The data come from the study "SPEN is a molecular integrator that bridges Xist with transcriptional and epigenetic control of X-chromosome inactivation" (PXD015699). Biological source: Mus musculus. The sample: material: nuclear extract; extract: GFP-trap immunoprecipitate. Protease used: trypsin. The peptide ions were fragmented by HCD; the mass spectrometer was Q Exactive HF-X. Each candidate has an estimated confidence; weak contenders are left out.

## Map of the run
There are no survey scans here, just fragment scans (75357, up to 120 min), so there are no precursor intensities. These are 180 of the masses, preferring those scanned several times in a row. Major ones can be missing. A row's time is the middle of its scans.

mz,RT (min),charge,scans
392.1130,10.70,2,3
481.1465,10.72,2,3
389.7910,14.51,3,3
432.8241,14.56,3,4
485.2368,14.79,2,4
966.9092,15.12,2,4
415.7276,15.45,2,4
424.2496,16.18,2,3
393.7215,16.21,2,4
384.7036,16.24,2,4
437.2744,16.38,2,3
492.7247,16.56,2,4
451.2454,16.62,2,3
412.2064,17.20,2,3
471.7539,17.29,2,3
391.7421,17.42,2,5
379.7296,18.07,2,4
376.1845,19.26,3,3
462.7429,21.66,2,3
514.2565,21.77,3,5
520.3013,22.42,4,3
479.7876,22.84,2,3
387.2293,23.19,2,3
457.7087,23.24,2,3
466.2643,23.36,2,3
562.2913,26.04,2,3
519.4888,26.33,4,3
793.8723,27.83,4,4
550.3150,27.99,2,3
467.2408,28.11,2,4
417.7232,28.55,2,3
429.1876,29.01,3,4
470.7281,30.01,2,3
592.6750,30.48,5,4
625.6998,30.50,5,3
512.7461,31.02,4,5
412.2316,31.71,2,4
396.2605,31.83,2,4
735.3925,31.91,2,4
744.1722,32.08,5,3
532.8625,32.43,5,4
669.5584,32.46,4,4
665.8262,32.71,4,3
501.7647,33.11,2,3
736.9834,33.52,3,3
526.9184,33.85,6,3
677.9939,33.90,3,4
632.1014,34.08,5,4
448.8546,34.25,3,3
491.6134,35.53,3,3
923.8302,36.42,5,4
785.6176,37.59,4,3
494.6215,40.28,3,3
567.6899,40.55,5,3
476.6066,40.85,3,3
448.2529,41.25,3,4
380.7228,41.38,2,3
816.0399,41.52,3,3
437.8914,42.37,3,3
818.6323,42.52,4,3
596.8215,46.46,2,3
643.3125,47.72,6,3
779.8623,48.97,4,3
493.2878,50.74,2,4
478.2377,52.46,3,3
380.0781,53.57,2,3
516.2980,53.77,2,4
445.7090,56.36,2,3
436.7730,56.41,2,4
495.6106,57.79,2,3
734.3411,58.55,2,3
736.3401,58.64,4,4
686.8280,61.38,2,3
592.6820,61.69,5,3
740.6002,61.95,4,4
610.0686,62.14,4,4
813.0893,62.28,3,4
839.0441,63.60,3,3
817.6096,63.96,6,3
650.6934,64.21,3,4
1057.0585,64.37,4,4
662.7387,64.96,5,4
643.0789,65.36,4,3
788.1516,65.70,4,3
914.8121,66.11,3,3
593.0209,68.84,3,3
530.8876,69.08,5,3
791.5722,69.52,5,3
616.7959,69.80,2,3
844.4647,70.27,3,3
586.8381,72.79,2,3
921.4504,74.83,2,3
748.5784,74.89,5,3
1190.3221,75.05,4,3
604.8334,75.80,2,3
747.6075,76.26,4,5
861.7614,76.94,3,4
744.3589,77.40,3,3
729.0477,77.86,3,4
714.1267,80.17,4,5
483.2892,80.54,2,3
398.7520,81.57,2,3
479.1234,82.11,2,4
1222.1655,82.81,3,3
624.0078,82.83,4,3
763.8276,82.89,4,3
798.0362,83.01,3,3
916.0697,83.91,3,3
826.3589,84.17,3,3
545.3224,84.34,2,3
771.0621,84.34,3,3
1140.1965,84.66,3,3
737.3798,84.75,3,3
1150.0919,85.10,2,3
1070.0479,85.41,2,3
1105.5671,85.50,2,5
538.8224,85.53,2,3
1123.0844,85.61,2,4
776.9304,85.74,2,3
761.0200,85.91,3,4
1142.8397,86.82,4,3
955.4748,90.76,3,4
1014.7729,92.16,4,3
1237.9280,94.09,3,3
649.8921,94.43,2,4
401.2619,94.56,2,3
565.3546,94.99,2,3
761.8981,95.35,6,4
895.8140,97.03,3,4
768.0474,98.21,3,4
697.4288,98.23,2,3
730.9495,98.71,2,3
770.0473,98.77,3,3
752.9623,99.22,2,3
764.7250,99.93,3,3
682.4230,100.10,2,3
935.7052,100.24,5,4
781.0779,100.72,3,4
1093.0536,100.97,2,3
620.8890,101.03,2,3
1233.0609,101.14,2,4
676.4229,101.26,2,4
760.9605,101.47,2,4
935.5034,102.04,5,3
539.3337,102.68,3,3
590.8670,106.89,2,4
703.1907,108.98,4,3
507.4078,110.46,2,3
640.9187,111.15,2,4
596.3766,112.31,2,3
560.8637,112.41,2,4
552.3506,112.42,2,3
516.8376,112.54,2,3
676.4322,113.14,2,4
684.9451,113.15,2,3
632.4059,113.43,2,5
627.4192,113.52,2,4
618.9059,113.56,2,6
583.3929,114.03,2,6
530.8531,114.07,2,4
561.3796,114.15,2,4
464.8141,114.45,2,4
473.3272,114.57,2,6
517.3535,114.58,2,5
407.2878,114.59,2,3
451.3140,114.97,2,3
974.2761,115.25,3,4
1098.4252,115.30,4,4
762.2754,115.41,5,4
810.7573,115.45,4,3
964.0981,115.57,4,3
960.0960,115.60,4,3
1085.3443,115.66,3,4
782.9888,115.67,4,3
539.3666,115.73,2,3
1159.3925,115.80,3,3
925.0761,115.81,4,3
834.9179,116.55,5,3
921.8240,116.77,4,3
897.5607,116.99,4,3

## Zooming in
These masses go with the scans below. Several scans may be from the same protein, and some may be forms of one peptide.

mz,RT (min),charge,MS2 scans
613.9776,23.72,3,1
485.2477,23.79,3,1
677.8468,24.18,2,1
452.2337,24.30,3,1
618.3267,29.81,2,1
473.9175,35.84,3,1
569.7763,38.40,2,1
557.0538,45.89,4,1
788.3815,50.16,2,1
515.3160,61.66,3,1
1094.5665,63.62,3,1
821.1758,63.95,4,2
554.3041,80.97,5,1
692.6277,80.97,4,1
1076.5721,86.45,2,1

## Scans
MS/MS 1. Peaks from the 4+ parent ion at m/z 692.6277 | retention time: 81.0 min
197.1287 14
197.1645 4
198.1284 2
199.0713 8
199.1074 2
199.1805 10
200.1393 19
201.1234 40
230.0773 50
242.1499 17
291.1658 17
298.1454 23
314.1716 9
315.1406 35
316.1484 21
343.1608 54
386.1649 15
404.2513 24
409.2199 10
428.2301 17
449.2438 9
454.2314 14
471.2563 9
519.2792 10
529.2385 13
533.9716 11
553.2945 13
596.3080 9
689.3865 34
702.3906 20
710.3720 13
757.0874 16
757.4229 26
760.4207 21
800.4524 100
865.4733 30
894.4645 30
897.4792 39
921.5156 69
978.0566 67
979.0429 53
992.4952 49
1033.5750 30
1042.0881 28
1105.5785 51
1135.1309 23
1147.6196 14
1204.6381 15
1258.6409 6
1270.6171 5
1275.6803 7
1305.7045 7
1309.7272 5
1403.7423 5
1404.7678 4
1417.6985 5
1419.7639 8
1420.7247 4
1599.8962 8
Best match: GVNDLWQILEPVKQHIHLQDLSGK - very high
From: Flap endonuclease GEN homolog 1 (Gen1, Q8BMI4)
Peak annotations: internal-PV at 197.13, internal-LS at 201.12, internal-ND at 230.08, internal-QI at 242.15, y3 at 291.17, internal-NDL at 343.16, b4 at 386.16, y4 at 404.25, internal-LWQ at 428.23, y8++ at 449.24, y5 at 519.28, internal-NDLW at 529.24, y14+++ at 533.97, y12++ at 702.39, y19+++ at 757.09, y19+++ isotope at 757.42, y7 at 760.42, y14++ at 800.45, y8 at 897.48, y16++ at 921.52, y17++ at 978.06, y18-NH3++ at 1033.58, y18++ at 1042.09, y19++ at 1135.13, y10 at 1147.62, y11 at 1275.68, y14 at 1599.90
Probably co-isolated: VSEITENTVLGEFHLFSR, charge 3, m/z 693.36; its peaks: b3 at 316.15, y3 at 409.22, y8 at 992.50, y9 at 1105.58, y11 at 1305.70

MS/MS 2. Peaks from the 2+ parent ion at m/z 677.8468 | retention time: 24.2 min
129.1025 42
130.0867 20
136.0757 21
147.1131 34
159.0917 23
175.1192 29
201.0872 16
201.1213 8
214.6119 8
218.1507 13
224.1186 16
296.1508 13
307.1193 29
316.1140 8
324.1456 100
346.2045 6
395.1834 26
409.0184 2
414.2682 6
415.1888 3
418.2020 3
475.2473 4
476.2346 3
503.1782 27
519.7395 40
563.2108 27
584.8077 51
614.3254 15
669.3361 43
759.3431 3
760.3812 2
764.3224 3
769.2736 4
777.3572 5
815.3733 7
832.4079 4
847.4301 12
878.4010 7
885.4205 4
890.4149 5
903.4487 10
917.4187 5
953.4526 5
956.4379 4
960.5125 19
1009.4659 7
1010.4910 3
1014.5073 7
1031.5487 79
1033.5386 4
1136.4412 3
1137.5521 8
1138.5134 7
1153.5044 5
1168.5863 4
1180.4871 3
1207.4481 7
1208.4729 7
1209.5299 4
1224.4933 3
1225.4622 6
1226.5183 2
Best match: WHALSREEQAK - very high
From: Lymphoid enhancer-binding factor 1 (Lef1, P27782) (or a close relative)
Peak annotations: y1-H2O at 129.10, y1-NH3 at 130.09, y1 at 147.11, imm W at 159.09, y2-NH3 at 201.12, y2 at 218.15, a2 at 296.15, b2 at 324.15, y3 at 346.20, b3 at 395.18, y4 at 475.25, y10++ at 584.81, precursor-NH3++ at 669.34, y6 at 760.38, y7 at 847.43, y8 at 960.51, y9-NH3 at 1014.51, y9 at 1031.55, b9 at 1137.55

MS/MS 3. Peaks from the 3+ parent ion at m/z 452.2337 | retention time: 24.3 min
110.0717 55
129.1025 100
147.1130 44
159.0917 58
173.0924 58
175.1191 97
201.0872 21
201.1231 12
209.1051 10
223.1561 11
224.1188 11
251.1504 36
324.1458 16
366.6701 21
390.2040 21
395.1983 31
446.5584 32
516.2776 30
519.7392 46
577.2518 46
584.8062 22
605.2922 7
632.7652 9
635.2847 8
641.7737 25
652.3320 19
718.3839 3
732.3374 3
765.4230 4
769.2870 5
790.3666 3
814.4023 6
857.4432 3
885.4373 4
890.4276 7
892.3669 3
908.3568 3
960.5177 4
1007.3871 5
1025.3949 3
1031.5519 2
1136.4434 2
Same neutral mass as scan 2, at another charge and at about the same time. Shared peaks include scan 2's b2, y1, y8, y9 and y10++.
Best match: WHALSREEQAK - high
From: Lymphoid enhancer-binding factor 1 (Lef1, P27782) (or a close relative)
Peak annotations: imm H at 110.07, y1-H2O at 129.10, y1 at 147.11, imm W at 159.09, y2-NH3 at 201.12, b2 at 324.15, precursor-NH3+++ at 446.56, y9++ at 516.28, y10++ at 584.81, y8 at 960.52, y9 at 1031.55

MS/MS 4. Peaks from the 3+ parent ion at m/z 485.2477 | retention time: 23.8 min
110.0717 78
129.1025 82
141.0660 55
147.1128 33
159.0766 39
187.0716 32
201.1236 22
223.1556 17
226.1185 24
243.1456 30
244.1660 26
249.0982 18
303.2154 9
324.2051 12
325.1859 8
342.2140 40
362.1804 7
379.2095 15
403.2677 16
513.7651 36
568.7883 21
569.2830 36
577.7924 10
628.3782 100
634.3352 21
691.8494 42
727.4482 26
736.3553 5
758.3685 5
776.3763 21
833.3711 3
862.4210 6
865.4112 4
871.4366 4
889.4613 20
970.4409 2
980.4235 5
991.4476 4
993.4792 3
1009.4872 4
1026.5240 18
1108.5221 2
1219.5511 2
Best match: ADIQHLEEDKQK - very high
From: Centrosomal protein of 55 kDa (Cep55, Q8BT07)
Peak annotations: imm H at 110.07, y1-H2O at 129.10, y1 at 147.11, a2 at 159.08, b2 at 187.07, internal-IQH at 379.21, y3 at 403.27, y8++ at 513.77, y9-H2O++ at 568.79, y9-NH3++ at 569.28, y9++ at 577.79, y10++ at 634.34, y11++ at 691.85, y6-H2O at 758.37, y6 at 776.38, y7 at 889.46, y8-NH3 at 1009.49, y8 at 1026.52

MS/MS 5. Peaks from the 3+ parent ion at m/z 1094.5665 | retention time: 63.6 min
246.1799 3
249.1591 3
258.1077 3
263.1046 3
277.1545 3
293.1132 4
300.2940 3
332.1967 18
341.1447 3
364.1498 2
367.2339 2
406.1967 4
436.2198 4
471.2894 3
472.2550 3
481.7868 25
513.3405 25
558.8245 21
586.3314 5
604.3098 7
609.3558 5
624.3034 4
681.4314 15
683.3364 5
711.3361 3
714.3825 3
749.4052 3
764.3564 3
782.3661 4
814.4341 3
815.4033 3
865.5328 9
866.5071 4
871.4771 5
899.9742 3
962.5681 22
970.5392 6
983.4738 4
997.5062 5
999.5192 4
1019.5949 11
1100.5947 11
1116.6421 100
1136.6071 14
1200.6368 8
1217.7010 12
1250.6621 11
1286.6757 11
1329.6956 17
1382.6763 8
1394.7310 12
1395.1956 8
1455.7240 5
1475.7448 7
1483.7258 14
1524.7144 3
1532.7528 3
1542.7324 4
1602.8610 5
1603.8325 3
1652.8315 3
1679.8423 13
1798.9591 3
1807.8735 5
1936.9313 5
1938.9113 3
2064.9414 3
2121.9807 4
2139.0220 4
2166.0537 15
Best match: AFLYESATQASGRTPVGAEQTPGPPSPAPGLVK - very high
From: Histone-lysine N-methyltransferase, H3 lysine-36 specific (Nsd1, O88491)
Peak annotations: y2 at 246.18, internal-LY-CO at 249.16, internal-EQ at 258.11, internal-LY at 277.15, internal-YE at 293.11, b3 at 332.20, internal-PGLV at 367.23, internal-LYE at 406.20, internal-PGPPS at 436.22, y10++ at 481.79, y5 at 513.34, y12++ at 558.82, y13++ at 609.36, b5 at 624.30, y7 at 681.43, b13-NH3++ at 683.34, b6 at 711.34, b7-H2O at 764.36, b7 at 782.37, y19++ at 899.97, y10 at 962.57, y11 at 1019.59, y23++ at 1100.59, y12 at 1116.64, y13 at 1217.70, y26++ at 1250.66, y28++ at 1329.70, b13 at 1382.68, a14 at 1455.72, y30++ at 1475.74, b14 at 1483.73, y17 at 1602.86, b16 at 1679.84, y19 at 1798.96, b18 at 1807.87, b19 at 1936.93, b21 at 2166.05

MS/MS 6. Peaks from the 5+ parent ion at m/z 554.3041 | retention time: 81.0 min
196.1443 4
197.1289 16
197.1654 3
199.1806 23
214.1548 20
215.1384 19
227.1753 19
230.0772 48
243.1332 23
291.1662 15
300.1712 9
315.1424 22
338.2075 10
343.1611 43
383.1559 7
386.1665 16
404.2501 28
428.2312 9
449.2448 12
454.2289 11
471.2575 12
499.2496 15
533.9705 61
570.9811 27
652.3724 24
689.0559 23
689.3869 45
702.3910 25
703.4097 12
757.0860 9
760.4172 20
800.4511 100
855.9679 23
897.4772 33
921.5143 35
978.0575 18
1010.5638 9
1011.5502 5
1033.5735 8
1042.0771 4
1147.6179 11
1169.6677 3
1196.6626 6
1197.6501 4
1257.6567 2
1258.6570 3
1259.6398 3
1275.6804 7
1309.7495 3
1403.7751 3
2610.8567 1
The same neutral mass as scan 1, at another charge and at about the same time. Shared peaks include scan 1's y11, y12++, y14++, y14+++, y16++, y17++, y18++ and y19+++.
Best match: GVNDLWQILEPVKQHIHLQDLSGK - very high
From: Flap endonuclease GEN homolog 1 (Gen1, Q8BMI4)
Peak annotations: internal-PV at 197.13, internal-IL-CO at 199.18, internal-LE-CO at 215.14, internal-IL at 227.18, internal-ND at 230.08, internal-LE at 243.13, y3 at 291.17, internal-LW at 300.17, internal-WQ at 315.14, internal-NDL at 343.16, b4 at 386.17, y4 at 404.25, internal-LWQ at 428.23, y8++ at 449.24, a5 at 471.26, b5 at 499.25, y14+++ at 533.97, y17+++ at 652.37, y12++ at 702.39, y19+++ at 757.09, y7 at 760.42, y14++ at 800.45, y15-H2O++ at 855.97, y8 at 897.48, y16++ at 921.51, y17++ at 978.06, y9 at 1010.56, y18-NH3++ at 1033.57, y18++ at 1042.08, y10 at 1147.62, y11-NH3 at 1258.66, y11 at 1275.68, y12 at 1403.78

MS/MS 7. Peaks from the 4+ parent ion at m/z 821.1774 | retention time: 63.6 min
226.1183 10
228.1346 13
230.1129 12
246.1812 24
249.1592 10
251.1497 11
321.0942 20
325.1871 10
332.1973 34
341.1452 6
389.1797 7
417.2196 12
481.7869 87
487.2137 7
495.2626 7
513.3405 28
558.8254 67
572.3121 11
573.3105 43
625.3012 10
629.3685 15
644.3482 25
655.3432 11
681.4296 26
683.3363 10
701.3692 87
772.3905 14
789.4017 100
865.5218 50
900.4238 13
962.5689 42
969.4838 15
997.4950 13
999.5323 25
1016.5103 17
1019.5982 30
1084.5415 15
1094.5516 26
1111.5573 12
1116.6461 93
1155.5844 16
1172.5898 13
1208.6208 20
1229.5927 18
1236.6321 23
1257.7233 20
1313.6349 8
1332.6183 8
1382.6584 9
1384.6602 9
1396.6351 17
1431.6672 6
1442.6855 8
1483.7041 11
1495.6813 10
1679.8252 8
Same neutral mass as scan 5, at another charge and at about the same time. Shared peaks include that scan's y2, y5, y7, y10, y10++, y11, y12 and y12++.
Best match: AFLYESATQASGRTPVGAEQTPGPPSPAPGLVK - high
From: Histone-lysine N-methyltransferase, H3 lysine-36 specific (Nsd1, O88491)
Peak annotations: internal-APG at 226.12, internal-VGA at 228.13, internal-TQ at 230.11, y2 at 246.18, internal-PVGA at 325.19, b3 at 332.20, y10++ at 481.79, b4 at 495.26, y5 at 513.34, y12++ at 558.83, y7 at 681.43, b13-NH3++ at 683.34, y9 at 865.52, y10 at 962.57, y11 at 1019.60, y12 at 1116.65, b13 at 1382.66, b14 at 1483.70, b16 at 1679.83

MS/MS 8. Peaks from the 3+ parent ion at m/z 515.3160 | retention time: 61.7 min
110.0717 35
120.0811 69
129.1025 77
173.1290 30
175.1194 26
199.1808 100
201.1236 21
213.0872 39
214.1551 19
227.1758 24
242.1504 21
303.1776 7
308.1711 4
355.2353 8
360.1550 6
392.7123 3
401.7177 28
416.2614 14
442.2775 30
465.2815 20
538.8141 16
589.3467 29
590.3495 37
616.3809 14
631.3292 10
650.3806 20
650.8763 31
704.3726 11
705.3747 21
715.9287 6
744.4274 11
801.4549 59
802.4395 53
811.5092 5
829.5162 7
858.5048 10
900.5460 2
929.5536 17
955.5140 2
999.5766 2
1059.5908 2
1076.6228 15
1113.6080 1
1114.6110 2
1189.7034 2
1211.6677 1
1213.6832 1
Best match: LLQIFKGQSLLQR - very high
From: Flap endonuclease GEN homolog 1 (Gen1, Q8BMI4)
Peak annotations: imm F at 120.08, internal-SL-CO at 173.13, y1 at 175.12, a2 at 199.18, internal-SL at 201.12, internal-LQ-CO at 214.16, b2 at 227.18, internal-LQ at 242.15, y2 at 303.18, b3 at 355.24, y3 at 416.26, y8++ at 465.28, y9++ at 538.81, y5 at 616.38, y11-H2O++ at 650.38, y11-NH3++ at 650.88, y12++ at 715.93, y7 at 801.45, y8 at 929.55, y9-NH3 at 1059.59, y9 at 1076.62, y10 at 1189.70

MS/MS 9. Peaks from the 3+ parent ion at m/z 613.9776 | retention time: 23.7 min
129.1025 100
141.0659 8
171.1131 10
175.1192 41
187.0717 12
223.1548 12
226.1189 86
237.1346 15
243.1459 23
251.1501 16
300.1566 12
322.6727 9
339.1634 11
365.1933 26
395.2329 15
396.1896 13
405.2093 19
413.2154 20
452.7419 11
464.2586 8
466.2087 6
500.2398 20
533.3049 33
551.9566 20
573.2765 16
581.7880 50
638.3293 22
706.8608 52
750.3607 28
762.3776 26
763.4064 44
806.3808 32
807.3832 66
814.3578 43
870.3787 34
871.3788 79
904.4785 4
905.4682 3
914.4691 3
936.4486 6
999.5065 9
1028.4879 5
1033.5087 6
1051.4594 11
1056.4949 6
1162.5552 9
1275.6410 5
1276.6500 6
Compared with scan 4, this peptide measures about 386.19 Da heavier. Recurring here: that scan's b2. Shifted by that mass, divided by the ion's charge: that scan's y1 to 533.30 (y4 here), y6 to 1162.56 (y9 here), y7 to 1275.64 (y10 here), y8++ to 706.86 (y11++ here).
Best match: ADIQHLEEDKQKTER - very high
From: Centrosomal protein of 55 kDa (Cep55, Q8BT07)
Peak annotations: y1 at 175.12, b2 at 187.07, b3 at 300.16, y5-NH3++ at 322.67, y6++ at 395.23, y3 at 405.21, y7++ at 452.74, y4 at 533.30, y13+++ at 551.96, y9-NH3++ at 573.28, y9++ at 581.79, y10++ at 638.33, y11++ at 706.86, y12-NH3++ at 762.38, y7 at 904.48, b8 at 936.45, y8 at 1033.51, b9 at 1051.46, y9 at 1162.56, y10 at 1275.64, y10 isotope at 1276.65

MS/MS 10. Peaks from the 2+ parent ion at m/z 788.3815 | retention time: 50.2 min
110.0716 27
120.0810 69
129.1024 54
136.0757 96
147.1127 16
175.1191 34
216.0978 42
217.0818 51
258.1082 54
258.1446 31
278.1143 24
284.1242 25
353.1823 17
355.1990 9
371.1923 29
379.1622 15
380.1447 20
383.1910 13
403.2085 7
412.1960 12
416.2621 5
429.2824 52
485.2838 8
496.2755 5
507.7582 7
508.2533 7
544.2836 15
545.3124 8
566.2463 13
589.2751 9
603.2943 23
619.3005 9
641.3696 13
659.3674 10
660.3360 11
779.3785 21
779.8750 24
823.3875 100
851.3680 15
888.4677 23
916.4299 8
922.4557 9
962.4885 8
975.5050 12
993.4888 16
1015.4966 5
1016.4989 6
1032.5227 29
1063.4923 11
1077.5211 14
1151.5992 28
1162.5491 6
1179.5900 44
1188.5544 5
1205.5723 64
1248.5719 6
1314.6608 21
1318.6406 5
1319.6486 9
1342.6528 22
Best match: LRFQNTQSGFYNT - very high
From: Flap endonuclease GEN homolog 1 (Gen1, Q8BMI4)
Peak annotations: imm F at 120.08, imm Y at 136.08, y2-H2O at 216.10, y2-NH3 at 217.08, y3-H2O at 379.16, y3-NH3 at 380.14, b9-H2O++ at 507.76, b9-NH3++ at 508.25, b5 at 659.37, precursor-H2O++ at 779.38, precursor-NH3++ at 779.88, b7 at 888.47, b8 at 975.51, b9-NH3 at 1015.50, b9-NH3 isotope at 1016.50, b9 at 1032.52, a10 at 1151.60, b10 at 1179.59, a11 at 1314.66, b11 at 1342.65

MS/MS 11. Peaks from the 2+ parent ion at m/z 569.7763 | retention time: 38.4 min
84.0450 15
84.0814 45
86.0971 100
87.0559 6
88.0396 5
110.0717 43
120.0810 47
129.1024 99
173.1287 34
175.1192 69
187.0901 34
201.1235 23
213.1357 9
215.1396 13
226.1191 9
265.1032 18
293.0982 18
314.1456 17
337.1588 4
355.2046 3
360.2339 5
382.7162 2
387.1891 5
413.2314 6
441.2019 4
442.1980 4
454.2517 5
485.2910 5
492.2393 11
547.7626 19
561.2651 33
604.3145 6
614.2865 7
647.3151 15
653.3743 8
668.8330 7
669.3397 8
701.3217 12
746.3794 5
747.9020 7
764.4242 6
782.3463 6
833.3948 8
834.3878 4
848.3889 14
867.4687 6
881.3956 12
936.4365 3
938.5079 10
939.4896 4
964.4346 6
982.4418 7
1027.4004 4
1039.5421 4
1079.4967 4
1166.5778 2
Best match: RTPYEWMR - very high
From: Homeobox protein CDX-1 (Cdx1, P18111)
Peak annotations: imm E-H2O at 84.05, y1 at 175.12, b3 at 355.20, y6++ at 441.20, y3 at 492.24, precursor-NH3++ at 561.27, b5 at 647.32, b6 at 833.39, y6 at 881.40, a7 at 936.44, b7 at 964.43, y7 at 982.44

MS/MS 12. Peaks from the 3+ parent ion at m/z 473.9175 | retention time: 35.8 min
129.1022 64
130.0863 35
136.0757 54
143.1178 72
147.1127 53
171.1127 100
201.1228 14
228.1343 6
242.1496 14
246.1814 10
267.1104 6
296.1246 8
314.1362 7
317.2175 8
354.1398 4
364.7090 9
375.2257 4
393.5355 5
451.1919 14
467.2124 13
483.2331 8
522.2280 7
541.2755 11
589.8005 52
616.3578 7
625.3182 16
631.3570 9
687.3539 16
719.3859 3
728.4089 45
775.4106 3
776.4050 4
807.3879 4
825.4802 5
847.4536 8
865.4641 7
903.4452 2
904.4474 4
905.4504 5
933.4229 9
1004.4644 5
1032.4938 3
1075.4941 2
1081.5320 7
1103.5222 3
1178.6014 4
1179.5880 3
Best match: VAAPSEHPWQAVK - very high
From: Histone-lysine N-methyltransferase, H3 lysine-36 specific (Nsd1, O88491)
Peak annotations: y1-H2O at 129.10, y1-NH3 at 130.09, a2 at 143.12, y1 at 147.11, b2 at 171.11, b3 at 242.15, y2 at 246.18, internal-EH at 267.11, internal-PSE-H2O at 296.12, internal-PSE at 314.14, y3 at 317.22, internal-SEH at 354.14, y6++ at 364.71, y10+++ at 393.54, internal-PSEH at 451.19, internal-PWQA at 483.23, y9++ at 541.28, y10++ at 589.80, y11++ at 625.32, y5 at 631.36, y6 at 728.41, y7 at 865.46, y9 at 1081.53, b10 at 1103.52, y10 at 1178.60

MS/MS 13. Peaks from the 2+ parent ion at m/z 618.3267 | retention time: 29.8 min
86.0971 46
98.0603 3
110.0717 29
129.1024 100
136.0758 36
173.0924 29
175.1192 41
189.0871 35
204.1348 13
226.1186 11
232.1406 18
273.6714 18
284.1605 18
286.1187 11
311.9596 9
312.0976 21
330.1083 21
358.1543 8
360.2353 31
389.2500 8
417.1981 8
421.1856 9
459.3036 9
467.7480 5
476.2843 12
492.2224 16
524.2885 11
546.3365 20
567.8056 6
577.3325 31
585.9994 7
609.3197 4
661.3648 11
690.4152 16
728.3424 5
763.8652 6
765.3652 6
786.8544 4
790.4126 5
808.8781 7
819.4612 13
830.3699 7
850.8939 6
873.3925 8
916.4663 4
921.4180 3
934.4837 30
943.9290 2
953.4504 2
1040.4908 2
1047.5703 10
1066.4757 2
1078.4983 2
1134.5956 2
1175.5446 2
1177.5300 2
Best match: TSLDEITSGKGK - very high
From: Centrosomal protein of 55 kDa (Cep55, Q8BT07)
Peak annotations: imm L/I at 86.10, y1-H2O at 129.10, b2 at 189.09, y2 at 204.13, b3-H2O at 284.16, y4 at 389.25, b4 at 417.20, y9++ at 467.75, y5 at 476.28, y10++ at 524.29, y11++ at 567.81, y6 at 577.33, precursor-H2O++ at 609.32, y7 at 690.42, y8 at 819.46, y9-H2O at 916.47, y9 at 934.48, y10 at 1047.57, y11 at 1134.60

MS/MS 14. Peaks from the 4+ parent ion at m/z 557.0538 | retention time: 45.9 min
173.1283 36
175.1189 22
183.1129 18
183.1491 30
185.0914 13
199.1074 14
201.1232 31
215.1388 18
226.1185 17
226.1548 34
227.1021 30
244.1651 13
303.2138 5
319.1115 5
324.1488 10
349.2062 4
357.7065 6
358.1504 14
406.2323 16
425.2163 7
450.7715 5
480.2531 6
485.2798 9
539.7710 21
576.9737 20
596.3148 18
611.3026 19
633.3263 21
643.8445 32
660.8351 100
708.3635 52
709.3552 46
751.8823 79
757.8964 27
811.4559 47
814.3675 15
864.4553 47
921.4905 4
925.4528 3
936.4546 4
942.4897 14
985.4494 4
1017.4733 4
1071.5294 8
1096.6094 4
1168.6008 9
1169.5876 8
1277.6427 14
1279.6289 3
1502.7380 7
Best match: ISSPIPKPQPEFRNDGLTTK - high
From: Histone-lysine N-methyltransferase, H3 lysine-36 specific (Nsd1, O88491)
Peak annotations: a2 at 173.13, b2-H2O at 183.11, b2 at 201.12, y3 at 349.21, y13++ at 751.88, y15++ at 864.46, y11 at 1277.64, y13 at 1502.74

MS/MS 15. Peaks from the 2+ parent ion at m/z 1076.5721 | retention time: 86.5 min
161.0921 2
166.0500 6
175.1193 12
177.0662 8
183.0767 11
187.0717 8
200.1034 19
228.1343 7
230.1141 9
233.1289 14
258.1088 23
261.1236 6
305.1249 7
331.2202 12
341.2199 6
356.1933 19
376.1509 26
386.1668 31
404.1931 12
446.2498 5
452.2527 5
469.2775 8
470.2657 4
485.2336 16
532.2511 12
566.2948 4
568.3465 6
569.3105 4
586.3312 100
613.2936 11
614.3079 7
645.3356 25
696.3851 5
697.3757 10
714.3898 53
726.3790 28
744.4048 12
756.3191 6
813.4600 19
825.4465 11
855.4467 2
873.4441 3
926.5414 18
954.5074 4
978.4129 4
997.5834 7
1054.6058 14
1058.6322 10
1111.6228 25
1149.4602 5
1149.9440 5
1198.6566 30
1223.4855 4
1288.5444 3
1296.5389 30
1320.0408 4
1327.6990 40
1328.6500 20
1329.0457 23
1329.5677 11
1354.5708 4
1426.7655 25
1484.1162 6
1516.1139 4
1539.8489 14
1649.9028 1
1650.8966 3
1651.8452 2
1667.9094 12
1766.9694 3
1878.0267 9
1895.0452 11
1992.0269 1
Best match: not identified

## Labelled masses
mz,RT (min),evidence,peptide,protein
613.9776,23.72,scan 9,ADIQHLEEDKQKTER,Cep55
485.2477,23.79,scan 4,ADIQHLEEDKQK,Cep55
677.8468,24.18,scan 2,WHALSREEQAK,Lef1 (or a close relative)
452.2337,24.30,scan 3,WHALSREEQAK,Lef1 (or a close relative)
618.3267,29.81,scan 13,TSLDEITSGKGK,Cep55
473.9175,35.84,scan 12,VAAPSEHPWQAVK,Nsd1
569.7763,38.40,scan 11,RTPYEWMR,Cdx1
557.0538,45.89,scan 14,ISSPIPKPQPEFRNDGLTTK,Nsd1
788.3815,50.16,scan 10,LRFQNTQSGFYNT,Gen1
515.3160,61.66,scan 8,LLQIFKGQSLLQR,Gen1
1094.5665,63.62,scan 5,AFLYESATQASGRTPVGAEQTPGPPSPAPGLVK,Nsd1
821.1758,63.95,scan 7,AFLYESATQASGRTPVGAEQTPGPPSPAPGLVK,Nsd1
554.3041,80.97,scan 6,GVNDLWQILEPVKQHIHLQDLSGK,Gen1
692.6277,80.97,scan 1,GVNDLWQILEPVKQHIHLQDLSGK,Gen1
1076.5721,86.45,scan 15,unassigned,-

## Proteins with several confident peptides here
- Scans 1, 6, 8 and 10: 3 peptides of Flap endonuclease GEN homolog 1 (Gen1, Q8BMI4). These scans cover residues 2-25, 225-237 and 896-908 of its 908 residues.
- Scans 4, 9 and 13: 3 peptides of Centrosomal protein of 55 kDa (Cep55, Q8BT07). These scans cover residues 39-50 and 288-302 of its 462 residues.
- Scans 5, 7, 12 and 14: 3 peptides of Histone-lysine N-methyltransferase, H3 lysine-36 specific (Nsd1, O88491). These scans cover residues 631-650, 2417-2429 and 2444-2476 of its 2588 residues.